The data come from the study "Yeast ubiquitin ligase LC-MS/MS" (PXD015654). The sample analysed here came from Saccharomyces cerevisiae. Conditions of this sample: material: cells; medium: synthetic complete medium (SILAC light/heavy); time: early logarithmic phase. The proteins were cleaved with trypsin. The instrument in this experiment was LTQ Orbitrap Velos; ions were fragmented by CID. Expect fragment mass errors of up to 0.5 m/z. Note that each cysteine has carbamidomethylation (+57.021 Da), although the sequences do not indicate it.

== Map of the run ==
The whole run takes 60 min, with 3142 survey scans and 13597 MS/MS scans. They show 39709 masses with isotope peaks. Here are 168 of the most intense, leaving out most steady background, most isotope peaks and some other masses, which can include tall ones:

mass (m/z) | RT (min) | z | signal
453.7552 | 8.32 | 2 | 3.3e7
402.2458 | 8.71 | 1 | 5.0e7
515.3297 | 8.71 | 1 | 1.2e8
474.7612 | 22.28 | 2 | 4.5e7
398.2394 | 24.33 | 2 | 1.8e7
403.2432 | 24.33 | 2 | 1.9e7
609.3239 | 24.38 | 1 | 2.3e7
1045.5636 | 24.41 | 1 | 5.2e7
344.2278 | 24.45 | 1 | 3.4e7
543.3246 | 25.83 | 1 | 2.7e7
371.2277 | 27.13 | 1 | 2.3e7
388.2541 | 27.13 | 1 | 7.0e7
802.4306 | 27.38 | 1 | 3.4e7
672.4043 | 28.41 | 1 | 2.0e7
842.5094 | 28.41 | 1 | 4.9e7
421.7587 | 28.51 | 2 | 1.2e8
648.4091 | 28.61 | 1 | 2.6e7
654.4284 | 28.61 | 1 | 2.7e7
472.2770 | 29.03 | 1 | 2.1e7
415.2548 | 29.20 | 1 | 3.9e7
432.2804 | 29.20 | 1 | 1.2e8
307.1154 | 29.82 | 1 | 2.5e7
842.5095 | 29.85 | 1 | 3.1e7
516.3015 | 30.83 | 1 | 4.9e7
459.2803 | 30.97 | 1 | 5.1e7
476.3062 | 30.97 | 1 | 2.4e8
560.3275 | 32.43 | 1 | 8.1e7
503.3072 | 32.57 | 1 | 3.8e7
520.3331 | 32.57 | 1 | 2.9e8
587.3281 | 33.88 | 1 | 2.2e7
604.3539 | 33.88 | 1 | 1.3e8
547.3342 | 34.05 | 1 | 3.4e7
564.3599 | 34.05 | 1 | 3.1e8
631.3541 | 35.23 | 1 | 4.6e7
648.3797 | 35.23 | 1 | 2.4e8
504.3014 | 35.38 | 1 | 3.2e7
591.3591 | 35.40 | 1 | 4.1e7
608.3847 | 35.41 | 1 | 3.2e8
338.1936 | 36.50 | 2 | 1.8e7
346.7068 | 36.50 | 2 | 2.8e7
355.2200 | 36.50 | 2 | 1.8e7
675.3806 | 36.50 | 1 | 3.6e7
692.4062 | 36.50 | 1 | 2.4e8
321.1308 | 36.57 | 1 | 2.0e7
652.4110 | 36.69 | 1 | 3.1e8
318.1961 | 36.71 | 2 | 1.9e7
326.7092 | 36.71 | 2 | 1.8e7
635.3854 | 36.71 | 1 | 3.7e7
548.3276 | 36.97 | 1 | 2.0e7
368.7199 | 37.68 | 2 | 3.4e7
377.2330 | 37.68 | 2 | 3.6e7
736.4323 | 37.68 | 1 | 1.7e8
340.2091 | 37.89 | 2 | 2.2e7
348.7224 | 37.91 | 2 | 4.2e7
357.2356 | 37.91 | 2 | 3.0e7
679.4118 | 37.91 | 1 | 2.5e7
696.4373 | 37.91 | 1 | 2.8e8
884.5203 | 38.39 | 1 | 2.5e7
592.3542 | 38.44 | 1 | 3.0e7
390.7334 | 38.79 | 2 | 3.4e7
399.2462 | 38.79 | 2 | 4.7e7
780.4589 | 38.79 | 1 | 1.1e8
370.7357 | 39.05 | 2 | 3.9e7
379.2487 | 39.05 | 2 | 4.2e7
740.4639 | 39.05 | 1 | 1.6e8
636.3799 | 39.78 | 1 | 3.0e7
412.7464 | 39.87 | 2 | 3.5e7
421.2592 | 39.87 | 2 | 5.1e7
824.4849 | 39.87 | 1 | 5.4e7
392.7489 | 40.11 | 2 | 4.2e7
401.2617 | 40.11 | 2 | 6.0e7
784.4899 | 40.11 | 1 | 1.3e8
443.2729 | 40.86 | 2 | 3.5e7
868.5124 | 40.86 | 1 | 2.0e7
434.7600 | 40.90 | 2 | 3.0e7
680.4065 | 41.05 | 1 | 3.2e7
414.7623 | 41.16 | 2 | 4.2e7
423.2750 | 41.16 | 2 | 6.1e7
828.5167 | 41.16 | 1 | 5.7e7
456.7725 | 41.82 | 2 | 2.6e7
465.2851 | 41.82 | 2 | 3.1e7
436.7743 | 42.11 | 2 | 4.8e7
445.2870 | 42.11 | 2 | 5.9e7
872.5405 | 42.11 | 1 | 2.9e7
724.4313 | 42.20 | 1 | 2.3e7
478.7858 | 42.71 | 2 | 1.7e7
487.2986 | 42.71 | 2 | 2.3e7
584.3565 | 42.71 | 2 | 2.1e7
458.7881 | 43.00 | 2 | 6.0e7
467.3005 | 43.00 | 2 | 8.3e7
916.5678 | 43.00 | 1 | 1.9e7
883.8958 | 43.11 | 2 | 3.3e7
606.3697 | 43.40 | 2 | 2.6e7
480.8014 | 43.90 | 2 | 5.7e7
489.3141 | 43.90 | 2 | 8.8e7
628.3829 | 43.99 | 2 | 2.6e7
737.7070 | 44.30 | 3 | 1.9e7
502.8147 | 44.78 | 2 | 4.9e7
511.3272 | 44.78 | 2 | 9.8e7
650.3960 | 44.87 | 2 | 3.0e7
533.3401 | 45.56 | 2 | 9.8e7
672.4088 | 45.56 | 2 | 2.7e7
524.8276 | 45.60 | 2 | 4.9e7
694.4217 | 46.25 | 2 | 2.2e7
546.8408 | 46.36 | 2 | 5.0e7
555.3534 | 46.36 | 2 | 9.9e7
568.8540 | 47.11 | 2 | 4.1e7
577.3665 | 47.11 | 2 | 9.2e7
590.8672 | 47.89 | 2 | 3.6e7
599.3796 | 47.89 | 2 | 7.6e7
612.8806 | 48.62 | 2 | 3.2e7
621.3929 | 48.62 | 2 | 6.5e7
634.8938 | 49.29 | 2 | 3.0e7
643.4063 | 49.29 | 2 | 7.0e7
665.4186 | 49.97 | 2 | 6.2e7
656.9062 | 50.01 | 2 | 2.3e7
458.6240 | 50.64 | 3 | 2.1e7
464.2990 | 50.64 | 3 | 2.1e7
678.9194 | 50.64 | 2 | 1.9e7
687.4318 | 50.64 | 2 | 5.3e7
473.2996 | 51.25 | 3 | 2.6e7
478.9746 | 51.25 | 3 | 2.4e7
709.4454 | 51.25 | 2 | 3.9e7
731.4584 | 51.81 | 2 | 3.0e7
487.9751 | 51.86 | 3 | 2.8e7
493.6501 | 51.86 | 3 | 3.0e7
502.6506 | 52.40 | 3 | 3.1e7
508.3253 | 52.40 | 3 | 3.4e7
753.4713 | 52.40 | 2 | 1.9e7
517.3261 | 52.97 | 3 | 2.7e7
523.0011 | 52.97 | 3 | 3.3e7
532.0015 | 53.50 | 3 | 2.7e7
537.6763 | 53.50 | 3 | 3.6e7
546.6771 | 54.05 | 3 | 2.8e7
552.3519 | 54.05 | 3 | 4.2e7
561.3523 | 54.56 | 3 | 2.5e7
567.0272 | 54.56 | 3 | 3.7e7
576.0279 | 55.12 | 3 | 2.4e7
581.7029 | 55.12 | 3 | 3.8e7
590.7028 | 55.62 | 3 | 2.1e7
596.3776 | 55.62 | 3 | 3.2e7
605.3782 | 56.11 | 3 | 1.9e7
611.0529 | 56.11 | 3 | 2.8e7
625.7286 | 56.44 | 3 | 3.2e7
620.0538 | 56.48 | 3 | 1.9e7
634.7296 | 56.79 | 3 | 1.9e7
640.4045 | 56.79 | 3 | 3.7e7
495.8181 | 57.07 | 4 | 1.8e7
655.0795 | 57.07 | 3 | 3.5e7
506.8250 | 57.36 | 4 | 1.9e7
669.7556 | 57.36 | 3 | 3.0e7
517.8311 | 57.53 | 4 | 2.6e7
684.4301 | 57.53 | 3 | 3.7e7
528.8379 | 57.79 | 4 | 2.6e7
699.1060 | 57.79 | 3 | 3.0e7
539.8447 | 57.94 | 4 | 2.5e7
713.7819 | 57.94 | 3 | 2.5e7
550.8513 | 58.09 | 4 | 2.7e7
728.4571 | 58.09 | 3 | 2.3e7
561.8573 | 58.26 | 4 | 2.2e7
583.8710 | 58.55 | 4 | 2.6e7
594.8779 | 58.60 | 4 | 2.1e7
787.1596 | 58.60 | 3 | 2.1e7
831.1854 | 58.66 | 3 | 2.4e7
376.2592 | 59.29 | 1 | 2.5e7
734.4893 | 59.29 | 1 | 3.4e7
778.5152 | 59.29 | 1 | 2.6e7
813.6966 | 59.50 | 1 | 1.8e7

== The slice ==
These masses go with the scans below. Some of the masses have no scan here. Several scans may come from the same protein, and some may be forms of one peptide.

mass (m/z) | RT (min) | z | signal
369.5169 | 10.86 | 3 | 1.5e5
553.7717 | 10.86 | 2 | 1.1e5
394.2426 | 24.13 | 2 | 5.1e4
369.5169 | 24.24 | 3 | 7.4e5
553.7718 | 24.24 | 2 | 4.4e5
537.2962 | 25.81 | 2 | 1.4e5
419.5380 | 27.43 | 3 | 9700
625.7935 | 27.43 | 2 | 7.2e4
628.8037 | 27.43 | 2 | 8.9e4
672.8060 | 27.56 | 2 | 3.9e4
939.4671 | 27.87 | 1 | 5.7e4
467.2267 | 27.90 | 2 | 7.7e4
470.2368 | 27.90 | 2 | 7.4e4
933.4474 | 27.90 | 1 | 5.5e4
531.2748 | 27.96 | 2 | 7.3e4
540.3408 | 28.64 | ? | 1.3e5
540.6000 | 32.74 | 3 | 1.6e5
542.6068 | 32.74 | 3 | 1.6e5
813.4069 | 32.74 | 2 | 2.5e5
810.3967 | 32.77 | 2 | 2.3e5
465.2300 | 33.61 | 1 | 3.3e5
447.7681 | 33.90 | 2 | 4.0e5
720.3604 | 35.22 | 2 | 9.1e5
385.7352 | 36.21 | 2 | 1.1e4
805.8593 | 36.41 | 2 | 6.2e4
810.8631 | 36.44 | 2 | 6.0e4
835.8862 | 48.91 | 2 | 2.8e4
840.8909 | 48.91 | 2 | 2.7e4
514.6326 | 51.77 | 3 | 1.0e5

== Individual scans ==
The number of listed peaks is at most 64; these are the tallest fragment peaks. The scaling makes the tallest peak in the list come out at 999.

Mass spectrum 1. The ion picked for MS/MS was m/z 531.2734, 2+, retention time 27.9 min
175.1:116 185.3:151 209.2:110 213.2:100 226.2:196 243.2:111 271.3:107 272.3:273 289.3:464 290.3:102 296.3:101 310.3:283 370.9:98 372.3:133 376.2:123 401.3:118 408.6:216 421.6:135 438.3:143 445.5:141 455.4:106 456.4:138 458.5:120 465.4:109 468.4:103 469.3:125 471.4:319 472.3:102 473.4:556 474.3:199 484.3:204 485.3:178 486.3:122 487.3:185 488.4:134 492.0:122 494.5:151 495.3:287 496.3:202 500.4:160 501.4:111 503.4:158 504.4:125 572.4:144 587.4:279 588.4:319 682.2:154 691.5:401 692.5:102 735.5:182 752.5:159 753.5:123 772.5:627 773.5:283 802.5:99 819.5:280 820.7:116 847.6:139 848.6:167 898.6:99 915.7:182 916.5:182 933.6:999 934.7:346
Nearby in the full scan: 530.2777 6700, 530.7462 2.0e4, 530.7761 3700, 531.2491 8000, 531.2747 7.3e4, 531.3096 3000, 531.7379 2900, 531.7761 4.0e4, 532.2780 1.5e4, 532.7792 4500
Suggested sequence: KNQFAYYK, probability 99%
Protein: Pleckstrin homology domain protein OPY1 (OPY1, P38271)
Fragment annotation: [(310.3, "y2"), (473.4, "y3"), (691.5, "y5"), (819.5, "y6"), (933.6, "y7"), (243.2, "b2"), (752.5, "b6"), (915.7, "b7"), (455.4, "y3-H2O"), (456.4, "y3-NH3"), (802.5, "y6-NH3"), (226.2, "b2-NH3"), (500.4, "b4-H2O"), (735.5, "b6-NH3"), (474.3, "y3 M+1"), (692.5, "y5 M+1"), (820.7, "y6 M+1"), (934.7, "y7 M+1")]

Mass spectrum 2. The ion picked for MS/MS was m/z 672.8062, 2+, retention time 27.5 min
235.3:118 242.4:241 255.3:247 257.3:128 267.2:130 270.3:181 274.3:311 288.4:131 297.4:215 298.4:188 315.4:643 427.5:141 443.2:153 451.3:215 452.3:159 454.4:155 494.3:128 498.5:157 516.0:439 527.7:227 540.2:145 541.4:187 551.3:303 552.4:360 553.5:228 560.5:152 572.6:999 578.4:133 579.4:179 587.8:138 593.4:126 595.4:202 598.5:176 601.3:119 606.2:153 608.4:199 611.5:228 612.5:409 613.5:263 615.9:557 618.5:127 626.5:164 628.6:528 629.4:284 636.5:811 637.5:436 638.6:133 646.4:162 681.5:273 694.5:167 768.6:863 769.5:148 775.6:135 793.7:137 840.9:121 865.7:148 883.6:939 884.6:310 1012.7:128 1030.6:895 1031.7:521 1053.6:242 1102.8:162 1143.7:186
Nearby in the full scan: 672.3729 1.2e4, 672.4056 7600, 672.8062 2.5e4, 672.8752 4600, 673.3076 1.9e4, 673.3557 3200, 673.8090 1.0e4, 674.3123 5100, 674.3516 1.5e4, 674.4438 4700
Suggested sequence: NSLFDSETHER(+10), probability 99%
Protein: Protein HGH1 (HGH1, P48362)
Fragment annotation: [(451.3, "y3"), (552.4, "y4"), (681.5, "y5"), (768.6, "y6"), (883.6, "y7"), (1030.6, "y8"), (516.0, "y8++"), (1143.7, "y9"), (572.6, "y9++"), (615.9, "y10++"), (315.4, "b3"), (560.5, "b5-NH3"), (646.4, "b6-H2O"), (775.6, "b7-H2O"), (297.4, "b3-H2O or y2-NH3"), (769.5, "y6 M+1"), (884.6, "y7 M+1")]

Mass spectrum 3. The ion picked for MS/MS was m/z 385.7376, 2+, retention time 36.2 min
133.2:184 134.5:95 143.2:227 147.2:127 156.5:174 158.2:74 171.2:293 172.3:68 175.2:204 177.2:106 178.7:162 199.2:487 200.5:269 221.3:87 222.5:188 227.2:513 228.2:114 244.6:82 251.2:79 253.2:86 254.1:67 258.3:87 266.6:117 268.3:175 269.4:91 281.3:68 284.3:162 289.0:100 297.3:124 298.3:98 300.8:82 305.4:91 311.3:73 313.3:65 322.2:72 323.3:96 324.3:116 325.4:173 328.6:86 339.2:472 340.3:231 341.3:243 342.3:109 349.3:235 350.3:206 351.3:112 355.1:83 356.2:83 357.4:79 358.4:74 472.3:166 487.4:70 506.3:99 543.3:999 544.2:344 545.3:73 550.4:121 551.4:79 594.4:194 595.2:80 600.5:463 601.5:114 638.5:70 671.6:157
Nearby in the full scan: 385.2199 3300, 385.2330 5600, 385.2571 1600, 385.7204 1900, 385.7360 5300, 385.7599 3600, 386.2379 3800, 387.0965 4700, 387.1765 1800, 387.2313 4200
Suggested sequence: IGGAR(+6)ER(+6), probability 75%
Protein: Fumarate hydratase, mitochondrial (FUM1, P08417), if the peptide is right
Fragment annotation: [(472.3, "y3"), (543.3, "y4"), (600.5, "y5"), (300.8, "y5++"), (171.2, "b2"), (281.3, "b4-H2O"), (143.2, "a2"), (544.2, "y4 M+1"), (601.5, "y5 M+1")]

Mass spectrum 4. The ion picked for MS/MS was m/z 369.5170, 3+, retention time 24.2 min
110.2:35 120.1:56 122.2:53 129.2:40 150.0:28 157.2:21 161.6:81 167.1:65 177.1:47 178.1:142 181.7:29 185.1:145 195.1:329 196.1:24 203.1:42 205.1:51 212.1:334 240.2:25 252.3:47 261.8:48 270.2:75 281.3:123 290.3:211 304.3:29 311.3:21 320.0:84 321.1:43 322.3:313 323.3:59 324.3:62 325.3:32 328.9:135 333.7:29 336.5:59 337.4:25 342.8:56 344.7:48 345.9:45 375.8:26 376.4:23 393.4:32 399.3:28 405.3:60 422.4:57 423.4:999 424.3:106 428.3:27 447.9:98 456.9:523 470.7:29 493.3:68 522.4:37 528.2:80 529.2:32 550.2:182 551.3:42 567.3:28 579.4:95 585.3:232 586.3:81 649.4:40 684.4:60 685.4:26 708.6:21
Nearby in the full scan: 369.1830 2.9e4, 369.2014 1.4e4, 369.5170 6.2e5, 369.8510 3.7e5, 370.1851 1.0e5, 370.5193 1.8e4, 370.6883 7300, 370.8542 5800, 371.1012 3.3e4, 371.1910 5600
Suggested sequence: GHGFEGVTHR(+10), probability 99%
Protein: Large ribosomal subunit protein uL3 (RPL3, P14126)
Fragment annotation: [(185.1, "y1"), (322.3, "y2"), (161.6, "y2++"), (423.4, "y3"), (212.1, "y3++"), (522.4, "y4"), (579.4, "y5"), (290.3, "y5++"), (708.6, "y6"), (456.9, "y8++"), (195.1, "b2"), (399.3, "b4"), (528.2, "b5"), (585.3, "b6"), (684.4, "b7"), (281.3, "y5-H2O++"), (447.9, "y8-H2O++"), (110.2, "H immonium"), (120.1, "F immonium"), (424.3, "y3 M+1"), (529.2, "b5 M+1"), (586.3, "b6 M+1"), (685.4, "b7 M+1")]

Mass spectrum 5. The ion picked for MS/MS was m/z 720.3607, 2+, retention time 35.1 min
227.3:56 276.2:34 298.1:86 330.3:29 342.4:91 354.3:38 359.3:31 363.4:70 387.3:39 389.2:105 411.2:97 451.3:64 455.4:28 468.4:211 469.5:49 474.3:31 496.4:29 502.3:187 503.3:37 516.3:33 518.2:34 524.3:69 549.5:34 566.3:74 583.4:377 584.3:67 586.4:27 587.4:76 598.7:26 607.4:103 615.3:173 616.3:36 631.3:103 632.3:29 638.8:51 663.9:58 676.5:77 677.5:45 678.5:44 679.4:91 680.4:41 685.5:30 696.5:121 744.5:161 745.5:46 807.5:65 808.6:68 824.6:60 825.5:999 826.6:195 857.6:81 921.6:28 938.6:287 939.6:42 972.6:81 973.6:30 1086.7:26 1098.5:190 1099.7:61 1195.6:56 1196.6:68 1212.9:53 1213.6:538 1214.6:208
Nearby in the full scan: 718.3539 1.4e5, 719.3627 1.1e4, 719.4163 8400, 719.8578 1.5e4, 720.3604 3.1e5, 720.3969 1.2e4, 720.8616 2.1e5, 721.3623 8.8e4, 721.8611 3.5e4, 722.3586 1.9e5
Suggested sequence: IIDCIELDNNSK(+6), probability 99%
Protein: Pleckstrin homology domain protein OPY1 (OPY1, P38271)
Fragment annotation: [(354.3, "y3"), (468.4, "y4"), (583.4, "y5"), (696.5, "y6"), (825.5, "y7"), (938.6, "y8"), (1098.5, "y9"), (1213.6, "y10"), (607.4, "y10++"), (663.9, "y11++"), (227.3, "b2"), (342.4, "b3"), (502.3, "b4"), (615.3, "b5"), (744.5, "b6"), (857.6, "b7"), (972.6, "b8"), (1086.7, "b9"), (451.3, "y4-NH3"), (566.3, "y5-NH3"), (679.4, "y6-NH3"), (807.5, "y7-H2O"), (921.6, "y8-NH3"), (1195.6, "y10-H2O"), (1196.6, "y10-NH3"), (474.3, "a4"), (587.4, "a5"), (469.5, "y4 M+1"), (503.3, "b4 M+1"), (584.3, "y5 M+1"), (616.3, "b5 M+1"), (680.4, "y6-NH3 M+1"), (745.5, "b6 M+1"), (826.6, "y7 M+1"), (939.6, "y8 M+1"), (973.6, "b8 M+1"), (1214.6, "y10 M+1")]

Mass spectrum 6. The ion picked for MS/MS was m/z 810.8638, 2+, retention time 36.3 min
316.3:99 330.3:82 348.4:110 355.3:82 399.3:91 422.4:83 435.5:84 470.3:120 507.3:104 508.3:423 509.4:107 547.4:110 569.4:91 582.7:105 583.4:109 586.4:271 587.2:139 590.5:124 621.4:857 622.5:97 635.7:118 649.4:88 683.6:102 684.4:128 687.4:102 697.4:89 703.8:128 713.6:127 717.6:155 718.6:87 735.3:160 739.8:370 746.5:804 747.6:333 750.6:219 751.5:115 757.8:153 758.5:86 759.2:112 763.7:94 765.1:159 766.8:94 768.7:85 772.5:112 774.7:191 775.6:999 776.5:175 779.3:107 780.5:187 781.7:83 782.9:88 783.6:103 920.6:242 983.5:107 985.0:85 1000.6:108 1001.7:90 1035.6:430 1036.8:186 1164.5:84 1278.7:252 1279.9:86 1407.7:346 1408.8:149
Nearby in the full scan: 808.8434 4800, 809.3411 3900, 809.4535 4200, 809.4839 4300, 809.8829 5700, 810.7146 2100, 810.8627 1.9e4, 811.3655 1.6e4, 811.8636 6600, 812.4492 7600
Suggested sequence: NVENEDIGELCYR(+10), probability 99%
Protein: Protein HGH1 (HGH1, P48362)
Fragment annotation: [(348.4, "y2"), (508.3, "y3"), (621.4, "y4"), (750.6, "y5"), (920.6, "y7"), (1035.6, "y8"), (1278.7, "y10"), (1407.7, "y11"), (586.4, "b5"), (1000.6, "b9"), (330.3, "y2-H2O"), (569.4, "b5-NH3"), (684.4, "b6-NH3"), (983.5, "b9-NH3"), (509.4, "y3 M+1"), (622.5, "y4 M+1"), (751.5, "y5 M+1"), (1036.8, "y8 M+1"), (1279.9, "y10 M+1"), (1408.8, "y11 M+1")]

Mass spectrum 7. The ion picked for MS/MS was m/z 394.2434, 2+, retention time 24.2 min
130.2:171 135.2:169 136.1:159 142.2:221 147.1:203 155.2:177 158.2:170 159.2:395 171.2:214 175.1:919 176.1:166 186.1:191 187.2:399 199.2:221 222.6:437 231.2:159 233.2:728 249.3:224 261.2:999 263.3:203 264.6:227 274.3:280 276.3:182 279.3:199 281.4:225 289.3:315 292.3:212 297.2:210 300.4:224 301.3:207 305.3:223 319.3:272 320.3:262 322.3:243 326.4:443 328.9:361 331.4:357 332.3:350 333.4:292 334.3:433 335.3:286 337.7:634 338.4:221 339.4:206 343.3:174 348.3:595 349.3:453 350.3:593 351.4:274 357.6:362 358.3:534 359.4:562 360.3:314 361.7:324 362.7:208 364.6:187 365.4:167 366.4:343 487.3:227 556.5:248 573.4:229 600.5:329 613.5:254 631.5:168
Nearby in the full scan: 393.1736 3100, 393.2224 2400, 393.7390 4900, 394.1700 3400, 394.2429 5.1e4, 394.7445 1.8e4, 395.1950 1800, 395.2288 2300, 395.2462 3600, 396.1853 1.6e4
Suggested sequence: SVIKANR, probability 70%
Protein: Transcriptional regulatory protein RXT2 (RXT2, P38255), if the peptide is right
Fragment annotation: [(175.1, "y1"), (289.3, "y2"), (187.2, "b2"), (300.4, "b3"), (613.5, "b6"), (158.2, "y1-NH3"), (159.2, "a2")]

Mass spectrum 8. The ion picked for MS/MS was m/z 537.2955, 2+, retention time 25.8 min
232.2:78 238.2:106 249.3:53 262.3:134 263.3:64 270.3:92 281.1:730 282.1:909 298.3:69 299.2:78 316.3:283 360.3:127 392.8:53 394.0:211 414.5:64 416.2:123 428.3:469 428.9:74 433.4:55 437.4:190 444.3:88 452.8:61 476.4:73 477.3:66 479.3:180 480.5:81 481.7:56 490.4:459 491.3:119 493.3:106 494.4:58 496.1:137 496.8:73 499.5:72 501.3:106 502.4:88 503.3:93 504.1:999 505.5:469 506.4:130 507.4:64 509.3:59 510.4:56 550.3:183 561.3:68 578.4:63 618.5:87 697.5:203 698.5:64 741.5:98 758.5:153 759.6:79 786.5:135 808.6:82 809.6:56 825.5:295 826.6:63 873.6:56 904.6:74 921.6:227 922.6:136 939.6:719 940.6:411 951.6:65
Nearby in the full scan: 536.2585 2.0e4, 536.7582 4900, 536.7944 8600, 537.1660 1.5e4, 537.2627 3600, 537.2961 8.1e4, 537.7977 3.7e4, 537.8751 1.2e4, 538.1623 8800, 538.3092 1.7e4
Suggested sequence: K(+6)NQFAYYK(+6), probability 99%
Protein: Pleckstrin homology domain protein OPY1 (OPY1, P38271)
Fragment annotation: [(316.3, "y2"), (479.3, "y3"), (550.3, "y4"), (697.5, "y5"), (825.5, "y6"), (939.6, "y7"), (249.3, "b2"), (758.5, "b6"), (921.6, "b7"), (299.2, "y2-NH3"), (232.2, "b2-NH3"), (360.3, "b3-NH3"), (578.4, "b5-NH3"), (741.5, "b6-NH3"), (904.6, "b7-NH3"), (698.5, "y5 M+1"), (759.6, "b6 M+1"), (826.6, "y6 M+1"), (922.6, "b7 M+1"), (940.6, "y7 M+1")]

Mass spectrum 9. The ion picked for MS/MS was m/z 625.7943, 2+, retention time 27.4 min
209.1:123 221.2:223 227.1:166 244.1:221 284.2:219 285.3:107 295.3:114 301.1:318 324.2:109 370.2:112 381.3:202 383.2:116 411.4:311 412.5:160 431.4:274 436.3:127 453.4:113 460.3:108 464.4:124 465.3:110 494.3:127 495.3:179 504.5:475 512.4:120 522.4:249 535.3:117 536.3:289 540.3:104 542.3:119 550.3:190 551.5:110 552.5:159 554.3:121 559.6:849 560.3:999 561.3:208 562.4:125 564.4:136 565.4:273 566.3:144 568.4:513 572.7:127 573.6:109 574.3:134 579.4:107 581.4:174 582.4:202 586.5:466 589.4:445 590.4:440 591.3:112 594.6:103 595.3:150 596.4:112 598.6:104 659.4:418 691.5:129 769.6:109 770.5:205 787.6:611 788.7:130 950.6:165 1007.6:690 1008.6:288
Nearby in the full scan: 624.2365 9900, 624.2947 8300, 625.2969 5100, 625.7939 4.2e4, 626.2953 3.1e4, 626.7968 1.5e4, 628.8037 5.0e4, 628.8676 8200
Suggested sequence: DQGYQVEFHK, probability 99%
Protein: D-3-phosphoglycerate dehydrogenase 2 (SER33, P40510)
Fragment annotation: [(431.4, "y3"), (560.3, "y4"), (659.4, "y5"), (787.6, "y6"), (950.6, "y7"), (1007.6, "y8"), (504.5, "y8++"), (568.4, "y9++"), (244.1, "b2"), (301.1, "b3"), (464.4, "b4"), (691.5, "b6"), (542.3, "y4-H2O"), (227.1, "b2-NH3"), (574.3, "b5-H2O"), (436.3, "a4"), (284.2, "y2 or b3-NH3"), (561.3, "y4 M+1"), (788.7, "y6 M+1"), (1008.6, "y8 M+1")]

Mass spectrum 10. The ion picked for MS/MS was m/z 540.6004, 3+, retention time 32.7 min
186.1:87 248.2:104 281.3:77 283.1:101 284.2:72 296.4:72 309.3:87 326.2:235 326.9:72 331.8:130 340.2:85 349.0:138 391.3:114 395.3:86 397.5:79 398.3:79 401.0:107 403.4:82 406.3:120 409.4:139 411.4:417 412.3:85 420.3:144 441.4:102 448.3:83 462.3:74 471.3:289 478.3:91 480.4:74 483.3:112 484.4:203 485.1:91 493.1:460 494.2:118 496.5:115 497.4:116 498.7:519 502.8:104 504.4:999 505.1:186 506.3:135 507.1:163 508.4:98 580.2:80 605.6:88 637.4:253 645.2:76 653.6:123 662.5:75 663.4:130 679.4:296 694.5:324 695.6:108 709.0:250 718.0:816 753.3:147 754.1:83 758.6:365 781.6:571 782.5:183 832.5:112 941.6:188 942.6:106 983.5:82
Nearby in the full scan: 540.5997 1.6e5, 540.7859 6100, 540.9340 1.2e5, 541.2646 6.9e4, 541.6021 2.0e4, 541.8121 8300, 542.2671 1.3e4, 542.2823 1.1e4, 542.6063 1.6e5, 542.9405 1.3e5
Suggested sequence: NAEHQVCSGILYTK, probability 99%
Protein: Pleckstrin homology domain protein OPY1 (OPY1, P38271)
Fragment annotation: [(248.2, "y2"), (637.4, "y5"), (694.5, "y6"), (781.6, "y7"), (391.3, "y7++"), (941.6, "y8"), (471.3, "y8++"), (653.6, "y11++"), (718.0, "y12++"), (186.1, "b2"), (580.2, "b5"), (679.4, "b6"), (340.2, "b6++"), (420.3, "b7++"), (983.5, "b9"), (605.6, "b11++"), (462.3, "y8-H2O++"), (662.5, "b6-NH3"), (483.3, "b9-H2O++"), (411.4, "y3 or b7-H2O++"), (695.6, "y6 M+1"), (782.5, "y7 M+1"), (942.6, "y8 M+1")]

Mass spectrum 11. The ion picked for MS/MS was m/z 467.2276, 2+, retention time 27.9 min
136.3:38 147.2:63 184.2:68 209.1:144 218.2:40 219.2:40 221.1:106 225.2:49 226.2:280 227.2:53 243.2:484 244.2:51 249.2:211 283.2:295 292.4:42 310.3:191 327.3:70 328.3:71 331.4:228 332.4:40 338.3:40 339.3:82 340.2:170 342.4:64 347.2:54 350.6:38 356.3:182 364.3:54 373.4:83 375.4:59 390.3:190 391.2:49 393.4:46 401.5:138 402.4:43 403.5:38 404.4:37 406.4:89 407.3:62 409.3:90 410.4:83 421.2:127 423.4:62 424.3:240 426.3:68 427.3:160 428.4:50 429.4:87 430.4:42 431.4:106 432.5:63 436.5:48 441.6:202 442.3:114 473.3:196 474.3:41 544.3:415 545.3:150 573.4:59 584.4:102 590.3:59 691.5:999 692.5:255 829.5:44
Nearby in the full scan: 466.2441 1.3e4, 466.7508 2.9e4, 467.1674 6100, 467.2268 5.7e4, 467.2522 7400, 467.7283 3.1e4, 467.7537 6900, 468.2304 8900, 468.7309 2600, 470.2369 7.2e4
Against scan 1, this peptide measures about 128.09 Da lighter. Shared peaks include that scan's y2, y3 and y5.
Suggested sequence: NQFAYYK, probability 99%
Protein: Pleckstrin homology domain protein OPY1 (OPY1, P38271)
Fragment annotation: [(147.2, "y1"), (310.3, "y2"), (473.3, "y3"), (544.3, "y4"), (691.5, "y5"), (243.2, "b2"), (390.3, "b3"), (225.2, "b2-H2O"), (226.2, "b2-NH3"), (136.3, "Y immonium"), (391.2, "b3 M+1"), (474.3, "y3 M+1"), (545.3, "y4 M+1"), (692.5, "y5 M+1")]

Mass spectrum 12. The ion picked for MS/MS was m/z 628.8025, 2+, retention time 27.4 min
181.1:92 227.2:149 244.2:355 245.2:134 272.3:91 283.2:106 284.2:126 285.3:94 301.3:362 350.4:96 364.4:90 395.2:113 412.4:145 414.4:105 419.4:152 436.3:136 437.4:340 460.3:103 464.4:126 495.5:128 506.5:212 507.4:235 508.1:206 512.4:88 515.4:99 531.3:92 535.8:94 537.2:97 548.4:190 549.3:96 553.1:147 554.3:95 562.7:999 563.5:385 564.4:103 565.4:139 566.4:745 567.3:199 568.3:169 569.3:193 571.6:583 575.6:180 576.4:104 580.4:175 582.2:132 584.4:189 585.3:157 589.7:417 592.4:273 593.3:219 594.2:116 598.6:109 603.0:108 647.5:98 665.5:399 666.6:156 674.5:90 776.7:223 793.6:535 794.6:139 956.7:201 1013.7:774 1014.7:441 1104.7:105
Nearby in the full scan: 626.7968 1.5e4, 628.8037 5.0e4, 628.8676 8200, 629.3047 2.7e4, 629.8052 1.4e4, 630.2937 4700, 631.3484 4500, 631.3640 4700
Against scan 9, this peptide measures about 6.02 Da heavier. The peaks in common include scan 9's b2, b3 and b4. Moved by the same mass: that scan's y3 to 437.4, y4 to 566.4, y5 to 665.5, y6 to 793.6, y7 to 956.7.
Suggested sequence: DQGYQVEFHK(+6), probability 99%
Protein: D-3-phosphoglycerate dehydrogenase 2 (SER33, P40510)
Fragment annotation: [(437.4, "y3"), (566.4, "y4"), (665.5, "y5"), (793.6, "y6"), (956.7, "y7"), (1013.7, "y8"), (507.4, "y8++"), (571.6, "y9++"), (244.2, "b2"), (301.3, "b3"), (464.4, "b4"), (592.4, "b5"), (1104.7, "b9"), (272.3, "y2-H2O"), (419.4, "y3-H2O"), (647.5, "y5-H2O"), (227.2, "b2-NH3"), (283.2, "b3-H2O"), (284.2, "b3-NH3"), (674.5, "b6-NH3"), (436.3, "a4"), (567.3, "y4 M+1"), (666.6, "y5 M+1"), (794.6, "y6 M+1"), (1014.7, "y8 M+1")]

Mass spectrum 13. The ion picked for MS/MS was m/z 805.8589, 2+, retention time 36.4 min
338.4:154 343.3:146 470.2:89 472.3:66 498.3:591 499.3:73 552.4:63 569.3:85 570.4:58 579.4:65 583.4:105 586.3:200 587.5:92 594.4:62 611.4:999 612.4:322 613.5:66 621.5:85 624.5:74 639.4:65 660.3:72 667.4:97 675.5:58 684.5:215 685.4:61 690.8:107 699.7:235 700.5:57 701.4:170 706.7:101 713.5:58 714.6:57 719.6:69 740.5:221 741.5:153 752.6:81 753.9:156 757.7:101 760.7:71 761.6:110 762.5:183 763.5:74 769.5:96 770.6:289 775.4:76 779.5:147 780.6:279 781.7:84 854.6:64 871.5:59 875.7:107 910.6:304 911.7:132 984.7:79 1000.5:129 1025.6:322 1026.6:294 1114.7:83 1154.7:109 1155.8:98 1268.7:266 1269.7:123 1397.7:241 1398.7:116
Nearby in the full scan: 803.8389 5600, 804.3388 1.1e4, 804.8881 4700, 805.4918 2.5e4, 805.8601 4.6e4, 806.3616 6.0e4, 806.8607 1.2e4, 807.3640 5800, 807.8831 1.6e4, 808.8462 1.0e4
Against scan 6, the neutral mass is about 10.01 Da lighter. Shared peaks include scan 6's b5 and b9. Moved by the same mass: scan 6's y2 to 338.4, y3 to 498.3, y4 to 611.4, y5 to 740.5, y7 to 910.6.
Suggested sequence: NVENEDIGELCYR, probability 99%
Protein: Protein HGH1 (HGH1, P48362)
Fragment annotation: [(338.4, "y2"), (498.3, "y3"), (611.4, "y4"), (740.5, "y5"), (910.6, "y7"), (1025.6, "y8"), (1154.7, "y9"), (1268.7, "y10"), (1397.7, "y11"), (699.7, "y11++"), (343.3, "b3"), (586.3, "b5"), (701.4, "b6"), (871.5, "b8"), (1000.5, "b9"), (594.4, "y4-NH3"), (779.5, "y6-H2O"), (569.3, "b5-NH3"), (854.6, "b8-NH3"), (499.3, "y3 M+1"), (587.5, "b5 M+1"), (612.4, "y4 M+1"), (911.7, "y7 M+1"), (1155.8, "y9 M+1"), (1269.7, "y10 M+1"), (1398.7, "y11 M+1")]

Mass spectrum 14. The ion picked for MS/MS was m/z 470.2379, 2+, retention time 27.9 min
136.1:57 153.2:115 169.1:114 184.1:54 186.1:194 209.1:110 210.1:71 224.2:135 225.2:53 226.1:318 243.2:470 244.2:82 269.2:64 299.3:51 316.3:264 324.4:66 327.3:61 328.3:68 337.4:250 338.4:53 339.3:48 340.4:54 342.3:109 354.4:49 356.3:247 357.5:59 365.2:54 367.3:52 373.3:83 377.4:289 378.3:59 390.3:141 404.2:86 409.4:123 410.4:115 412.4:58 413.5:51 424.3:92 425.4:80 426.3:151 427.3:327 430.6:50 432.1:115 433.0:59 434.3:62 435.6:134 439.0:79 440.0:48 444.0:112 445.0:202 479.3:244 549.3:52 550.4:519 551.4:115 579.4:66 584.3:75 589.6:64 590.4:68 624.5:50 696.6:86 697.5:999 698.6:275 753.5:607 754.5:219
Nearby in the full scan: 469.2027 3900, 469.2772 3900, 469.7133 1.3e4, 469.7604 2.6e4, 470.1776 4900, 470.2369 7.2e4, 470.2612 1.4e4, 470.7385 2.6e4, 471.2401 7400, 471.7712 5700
Relative to scan 11, this peptide measures about 6.02 Da heavier. Recurring here: that scan's b2 and b3. Moved by the same mass: that scan's y1 to 153.2, y2 to 316.3, y3 to 479.3, y4 to 550.4, y5 to 697.5.
Suggested sequence: NQFAYYK(+6), probability 99%
Protein: Pleckstrin homology domain protein OPY1 (OPY1, P38271)
Fragment annotation: [(153.2, "y1"), (316.3, "y2"), (479.3, "y3"), (550.4, "y4"), (697.5, "y5"), (243.2, "b2"), (390.3, "b3"), (299.3, "y2-NH3"), (226.1, "b2-NH3"), (136.1, "Y immonium"), (551.4, "y4 M+1"), (698.6, "y5 M+1")]

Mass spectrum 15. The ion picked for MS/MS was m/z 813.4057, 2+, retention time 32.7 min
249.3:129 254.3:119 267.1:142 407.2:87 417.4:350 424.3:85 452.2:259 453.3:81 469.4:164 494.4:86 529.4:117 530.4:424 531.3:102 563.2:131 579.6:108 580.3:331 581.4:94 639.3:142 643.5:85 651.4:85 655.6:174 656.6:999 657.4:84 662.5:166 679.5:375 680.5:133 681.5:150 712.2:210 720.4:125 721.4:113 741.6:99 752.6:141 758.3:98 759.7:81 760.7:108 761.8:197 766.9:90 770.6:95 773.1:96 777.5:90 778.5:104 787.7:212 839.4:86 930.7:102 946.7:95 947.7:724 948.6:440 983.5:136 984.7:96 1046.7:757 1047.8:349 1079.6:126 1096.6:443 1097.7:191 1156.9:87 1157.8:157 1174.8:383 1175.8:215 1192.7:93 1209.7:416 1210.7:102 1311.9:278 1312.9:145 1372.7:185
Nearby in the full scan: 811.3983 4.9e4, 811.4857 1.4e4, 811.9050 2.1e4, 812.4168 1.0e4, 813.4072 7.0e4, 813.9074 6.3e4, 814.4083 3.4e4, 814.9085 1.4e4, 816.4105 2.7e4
Relative to scan 10, the neutral mass is about 6.02 Da heavier. The peaks in common include that scan's b5, b6 and b9. Moved by the same mass, divided by the ion's charge: scan 10's y2 to 254.3, y5 to 643.5, y7 to 787.7, y8 to 947.7, y11++ to 656.6.
Suggested sequence: NAEHQVCSGILYTK(+6), probability 99%
Protein: Pleckstrin homology domain protein OPY1 (OPY1, P38271)
Fragment annotation: [(254.3, "y2"), (417.4, "y3"), (530.4, "y4"), (643.5, "y5"), (787.7, "y7"), (947.7, "y8"), (1046.7, "y9"), (1174.8, "y10"), (1311.9, "y11"), (656.6, "y11++"), (452.2, "b4"), (580.3, "b5"), (679.5, "b6"), (839.4, "b7"), (983.5, "b9"), (1096.6, "b10"), (1209.7, "b11"), (1372.7, "b12"), (770.6, "y7-NH3"), (563.2, "b5-NH3"), (662.5, "b6-NH3"), (1079.6, "b10-NH3"), (1192.7, "b11-NH3"), (424.3, "a4"), (651.4, "a6"), (453.3, "b4 M+1"), (531.3, "y4 M+1"), (581.4, "b5 M+1"), (680.5, "b6 M+1"), (948.6, "y8 M+1"), (984.7, "b9 M+1"), (1047.8, "y9 M+1"), (1097.7, "b10 M+1"), (1175.8, "y10 M+1"), (1210.7, "b11 M+1"), (1312.9, "y11 M+1")]

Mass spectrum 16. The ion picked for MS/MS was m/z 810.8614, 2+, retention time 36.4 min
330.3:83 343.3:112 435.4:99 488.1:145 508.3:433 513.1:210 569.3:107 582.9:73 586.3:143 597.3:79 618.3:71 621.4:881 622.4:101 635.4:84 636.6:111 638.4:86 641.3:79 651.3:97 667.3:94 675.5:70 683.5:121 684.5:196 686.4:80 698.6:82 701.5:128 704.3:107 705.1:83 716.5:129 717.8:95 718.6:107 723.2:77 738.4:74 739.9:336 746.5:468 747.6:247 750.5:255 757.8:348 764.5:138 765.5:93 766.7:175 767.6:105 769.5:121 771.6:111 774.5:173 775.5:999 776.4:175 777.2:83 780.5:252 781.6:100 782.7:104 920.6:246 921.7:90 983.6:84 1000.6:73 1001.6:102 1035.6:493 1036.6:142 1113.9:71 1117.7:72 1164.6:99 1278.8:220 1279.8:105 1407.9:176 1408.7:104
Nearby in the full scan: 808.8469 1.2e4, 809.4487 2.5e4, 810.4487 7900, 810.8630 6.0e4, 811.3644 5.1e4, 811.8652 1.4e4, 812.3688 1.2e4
The same precursor as scan 6 and at about the same time. Shared peaks include scan 6's b9, y3, y4, y5, y7, y8, y10 and y11.
Suggested sequence: NVENEDIGELCYR(+10), probability 99%
Protein: Protein HGH1 (HGH1, P48362)
Fragment annotation: [(508.3, "y3"), (621.4, "y4"), (750.5, "y5"), (920.6, "y7"), (1035.6, "y8"), (1164.6, "y9"), (582.9, "y9++"), (1278.8, "y10"), (1407.9, "y11"), (343.3, "b3"), (586.3, "b5"), (701.5, "b6"), (1000.6, "b9"), (1113.9, "b10"), (330.3, "y2-H2O"), (569.3, "b5-NH3"), (683.5, "b6-H2O"), (684.5, "b6-NH3"), (983.6, "b9-NH3"), (622.4, "y4 M+1"), (921.7, "y7 M+1"), (1036.6, "y8 M+1"), (1279.8, "y10 M+1"), (1408.7, "y11 M+1")]

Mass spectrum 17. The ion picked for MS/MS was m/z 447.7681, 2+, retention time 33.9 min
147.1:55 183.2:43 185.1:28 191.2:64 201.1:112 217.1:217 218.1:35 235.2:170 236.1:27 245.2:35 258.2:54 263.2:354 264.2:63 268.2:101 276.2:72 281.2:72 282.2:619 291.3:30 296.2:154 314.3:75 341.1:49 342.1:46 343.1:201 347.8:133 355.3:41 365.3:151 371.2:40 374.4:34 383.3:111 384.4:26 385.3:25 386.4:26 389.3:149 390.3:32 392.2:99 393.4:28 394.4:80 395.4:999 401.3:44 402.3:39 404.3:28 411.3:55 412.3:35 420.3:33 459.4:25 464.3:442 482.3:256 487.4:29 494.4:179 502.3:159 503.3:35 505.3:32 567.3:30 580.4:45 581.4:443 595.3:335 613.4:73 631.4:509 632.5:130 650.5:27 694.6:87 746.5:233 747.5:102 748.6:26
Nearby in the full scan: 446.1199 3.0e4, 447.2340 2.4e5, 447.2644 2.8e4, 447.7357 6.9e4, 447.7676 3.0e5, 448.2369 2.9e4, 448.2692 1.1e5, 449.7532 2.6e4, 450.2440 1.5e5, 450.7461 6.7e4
Suggested sequence: EAISVIPR(+10), probability 99%
Protein: Pleckstrin homology domain protein OPY1 (OPY1, P38271)
Fragment annotation: [(185.1, "y1"), (282.2, "y2"), (395.4, "y3"), (494.4, "y4"), (581.4, "y5"), (291.3, "y5++"), (694.6, "y6"), (347.8, "y6++"), (201.1, "b2"), (314.3, "b3"), (401.3, "b4"), (613.4, "b6"), (183.2, "b2-H2O"), (296.2, "b3-H2O"), (482.3, "b5-H2O"), (595.3, "b6-H2O"), (383.3, "y7++ or b4-H2O")]

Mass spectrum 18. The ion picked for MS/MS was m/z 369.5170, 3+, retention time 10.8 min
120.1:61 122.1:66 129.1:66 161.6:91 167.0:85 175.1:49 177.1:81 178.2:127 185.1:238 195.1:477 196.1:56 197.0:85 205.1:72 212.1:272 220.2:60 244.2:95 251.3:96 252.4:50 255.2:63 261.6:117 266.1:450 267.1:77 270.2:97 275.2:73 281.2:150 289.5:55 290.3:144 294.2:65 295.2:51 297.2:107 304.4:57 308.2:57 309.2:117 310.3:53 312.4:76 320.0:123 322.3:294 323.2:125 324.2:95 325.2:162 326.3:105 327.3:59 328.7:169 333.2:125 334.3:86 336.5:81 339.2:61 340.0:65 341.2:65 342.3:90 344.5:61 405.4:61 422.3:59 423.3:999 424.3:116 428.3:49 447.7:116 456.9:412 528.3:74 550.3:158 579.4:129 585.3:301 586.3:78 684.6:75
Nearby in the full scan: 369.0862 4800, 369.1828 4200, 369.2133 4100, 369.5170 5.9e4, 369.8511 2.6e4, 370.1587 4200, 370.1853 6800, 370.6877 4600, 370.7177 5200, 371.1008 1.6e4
Same precursor as scan 4, but 13 min earlier. Shared peaks include scan 4's b5, b6, y1, y2, y3, y5, y5++ and y8++.
Suggested sequence: GHGFEGVTHR(+10), probability 99%
Protein: Large ribosomal subunit protein uL3 (RPL3, P14126)
Fragment annotation: [(185.1, "y1"), (322.3, "y2"), (423.3, "y3"), (579.4, "y5"), (290.3, "y5++"), (428.3, "y7++"), (456.9, "y8++"), (195.1, "b2"), (528.3, "b5"), (585.3, "b6"), (405.4, "y3-H2O"), (177.1, "b2-H2O"), (120.1, "F immonium"), (424.3, "y3 M+1"), (586.3, "b6 M+1")]

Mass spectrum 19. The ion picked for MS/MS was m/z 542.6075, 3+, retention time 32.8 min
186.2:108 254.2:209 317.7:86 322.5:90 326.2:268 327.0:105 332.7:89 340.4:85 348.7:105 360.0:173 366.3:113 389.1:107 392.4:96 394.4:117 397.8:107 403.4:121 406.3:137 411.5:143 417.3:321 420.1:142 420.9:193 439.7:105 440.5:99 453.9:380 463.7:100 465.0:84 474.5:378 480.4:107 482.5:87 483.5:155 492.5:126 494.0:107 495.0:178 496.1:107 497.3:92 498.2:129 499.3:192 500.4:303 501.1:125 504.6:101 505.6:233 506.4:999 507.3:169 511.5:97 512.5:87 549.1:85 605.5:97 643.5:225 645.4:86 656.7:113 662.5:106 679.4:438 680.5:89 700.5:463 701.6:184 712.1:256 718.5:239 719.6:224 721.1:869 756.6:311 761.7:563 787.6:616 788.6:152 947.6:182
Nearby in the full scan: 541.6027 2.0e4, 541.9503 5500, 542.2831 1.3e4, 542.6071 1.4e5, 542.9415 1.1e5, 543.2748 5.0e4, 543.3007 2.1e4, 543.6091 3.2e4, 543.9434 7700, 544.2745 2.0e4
The same neutral mass as scan 15, in a different charge state and at about the same time. Shared peaks include that scan's b6, y2, y3, y5, y7, y8 and y11++.
Suggested sequence: NAEHQVCSGILYTK(+6), probability 99%
Protein: Pleckstrin homology domain protein OPY1 (OPY1, P38271)
Fragment annotation: [(254.2, "y2"), (417.3, "y3"), (643.5, "y5"), (322.5, "y5++"), (700.5, "y6"), (787.6, "y7"), (394.4, "y7++"), (947.6, "y8"), (474.5, "y8++"), (656.7, "y11++"), (721.1, "y12++"), (756.6, "y13++"), (186.2, "b2"), (679.4, "b6"), (340.4, "b6++"), (463.7, "b8++"), (492.5, "b9++"), (549.1, "b10++"), (605.5, "b11++"), (680.5, "b6 M+1"), (701.6, "y6 M+1"), (788.6, "y7 M+1")]

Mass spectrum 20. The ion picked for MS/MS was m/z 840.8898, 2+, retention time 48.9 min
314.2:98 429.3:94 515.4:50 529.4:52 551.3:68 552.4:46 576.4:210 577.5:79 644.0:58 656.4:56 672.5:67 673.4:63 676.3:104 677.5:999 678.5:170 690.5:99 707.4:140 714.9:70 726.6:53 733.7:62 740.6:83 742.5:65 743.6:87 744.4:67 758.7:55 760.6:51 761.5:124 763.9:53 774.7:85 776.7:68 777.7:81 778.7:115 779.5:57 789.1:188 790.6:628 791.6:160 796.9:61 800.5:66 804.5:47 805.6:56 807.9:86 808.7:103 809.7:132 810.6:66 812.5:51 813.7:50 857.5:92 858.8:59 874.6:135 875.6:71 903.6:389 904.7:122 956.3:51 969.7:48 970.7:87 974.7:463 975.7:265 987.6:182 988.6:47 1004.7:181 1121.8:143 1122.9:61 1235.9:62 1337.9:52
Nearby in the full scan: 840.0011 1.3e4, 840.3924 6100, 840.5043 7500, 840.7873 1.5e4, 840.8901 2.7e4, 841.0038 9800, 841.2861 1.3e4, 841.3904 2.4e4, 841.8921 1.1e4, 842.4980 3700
Suggested sequence: NDDTNFALITFDER(+10), probability 99%
Protein: Pleckstrin homology domain protein OPY1 (OPY1, P38271)
Fragment annotation: [(314.2, "y2"), (576.4, "y4"), (677.5, "y5"), (790.6, "y6"), (903.6, "y7"), (974.7, "y8"), (1121.8, "y9"), (1235.9, "y10"), (726.6, "y12++"), (707.4, "b6"), (1004.7, "b9"), (690.5, "b6-NH3"), (760.6, "b7-H2O"), (761.5, "b7-NH3"), (987.6, "b9-NH3"), (429.3, "y3 or b4-NH3"), (577.5, "y4 M+1"), (678.5, "y5 M+1"), (791.6, "y6 M+1"), (904.7, "y7 M+1"), (975.7, "y8 M+1"), (988.6, "b9-NH3 M+1"), (1122.9, "y9 M+1")]

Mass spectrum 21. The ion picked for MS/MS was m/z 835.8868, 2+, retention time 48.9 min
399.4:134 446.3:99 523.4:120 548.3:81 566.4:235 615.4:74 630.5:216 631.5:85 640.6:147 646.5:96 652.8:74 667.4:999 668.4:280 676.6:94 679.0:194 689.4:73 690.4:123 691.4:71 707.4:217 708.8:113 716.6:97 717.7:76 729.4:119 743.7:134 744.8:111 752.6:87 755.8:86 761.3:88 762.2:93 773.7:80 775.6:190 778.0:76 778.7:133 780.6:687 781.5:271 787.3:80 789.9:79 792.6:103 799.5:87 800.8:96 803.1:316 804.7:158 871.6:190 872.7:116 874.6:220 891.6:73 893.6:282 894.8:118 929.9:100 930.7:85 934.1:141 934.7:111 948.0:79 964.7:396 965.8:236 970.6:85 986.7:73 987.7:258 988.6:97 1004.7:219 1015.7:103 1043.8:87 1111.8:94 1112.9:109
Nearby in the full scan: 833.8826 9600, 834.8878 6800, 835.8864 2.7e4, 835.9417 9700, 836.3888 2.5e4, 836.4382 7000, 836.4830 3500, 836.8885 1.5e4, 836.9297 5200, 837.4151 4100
Against scan 20, this peptide measures about 10.01 Da lighter. Shared peaks include scan 20's b6 and b9. Moved by the same mass: that scan's y4 to 566.4, y5 to 667.4, y6 to 780.6, y7 to 893.6, y8 to 964.7.
Suggested sequence: NDDTNFALITFDER, probability 99%
Protein: Pleckstrin homology domain protein OPY1 (OPY1, P38271)
Fragment annotation: [(566.4, "y4"), (667.4, "y5"), (780.6, "y6"), (893.6, "y7"), (964.7, "y8"), (1111.8, "y9"), (446.3, "b4"), (707.4, "b6"), (891.6, "b8"), (1004.7, "b9"), (689.4, "b6-H2O"), (690.4, "b6-NH3"), (986.7, "b9-H2O"), (668.4, "y5 M+1"), (691.4, "b6-NH3 M+1"), (781.5, "y6 M+1"), (894.8, "y7 M+1"), (965.8, "y8 M+1")]

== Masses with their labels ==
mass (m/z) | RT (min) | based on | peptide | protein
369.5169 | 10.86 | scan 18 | GHGFEGVTHR(+10) | RPL3
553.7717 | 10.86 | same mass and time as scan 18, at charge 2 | GHGFEGVTHR(+10) | RPL3
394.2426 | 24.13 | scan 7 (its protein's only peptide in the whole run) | SVIKANR (uncertain) | RXT2, if the peptide is right (rests on one peptide)
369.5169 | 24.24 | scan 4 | GHGFEGVTHR(+10) | RPL3
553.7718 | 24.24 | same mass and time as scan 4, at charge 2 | GHGFEGVTHR(+10) | RPL3
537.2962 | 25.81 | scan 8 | K(+6)NQFAYYK(+6) | OPY1
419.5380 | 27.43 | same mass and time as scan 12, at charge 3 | DQGYQVEFHK(+6) | SER33
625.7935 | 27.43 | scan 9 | DQGYQVEFHK | SER33
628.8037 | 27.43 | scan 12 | DQGYQVEFHK(+6) | SER33
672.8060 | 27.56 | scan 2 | NSLFDSETHER(+10) | HGH1
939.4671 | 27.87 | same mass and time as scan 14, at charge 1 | NQFAYYK(+6) | OPY1
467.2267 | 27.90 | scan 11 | NQFAYYK | OPY1
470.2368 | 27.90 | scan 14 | NQFAYYK(+6) | OPY1
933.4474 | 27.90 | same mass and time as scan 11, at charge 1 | NQFAYYK | OPY1
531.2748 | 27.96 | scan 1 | KNQFAYYK | OPY1
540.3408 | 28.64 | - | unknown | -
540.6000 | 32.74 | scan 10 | NAEHQVCSGILYTK | OPY1
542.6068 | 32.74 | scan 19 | NAEHQVCSGILYTK(+6) | OPY1
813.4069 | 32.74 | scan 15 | NAEHQVCSGILYTK(+6) | OPY1
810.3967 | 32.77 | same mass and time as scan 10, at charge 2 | NAEHQVCSGILYTK | OPY1
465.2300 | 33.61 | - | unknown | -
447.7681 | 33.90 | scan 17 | EAISVIPR(+10) | OPY1
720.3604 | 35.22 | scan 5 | IIDCIELDNNSK(+6) | OPY1
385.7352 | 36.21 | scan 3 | IGGAR(+6)ER(+6) (uncertain) | FUM1, if the peptide is right
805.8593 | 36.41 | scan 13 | NVENEDIGELCYR | HGH1
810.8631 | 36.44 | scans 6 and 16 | NVENEDIGELCYR(+10) | HGH1
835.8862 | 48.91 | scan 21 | NDDTNFALITFDER | OPY1
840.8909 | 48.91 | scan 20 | NDDTNFALITFDER(+10) | OPY1
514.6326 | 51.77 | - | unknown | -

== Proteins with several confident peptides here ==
- Scans 1, 5, 8, 10, 11, 14, 15, 17, 19, 20 and 21: 6 peptides of Pleckstrin homology domain protein OPY1 (OPY1, P38271). These scans cover residues 77-84, 90-97, 212-225, 268-279 and 282-295 of its 328 residues.
- Scans 2, 6, 13 and 16: 2 peptides of Protein HGH1 (HGH1, P48362). These scans cover residues 237-247 and 335-347 of its 394 residues.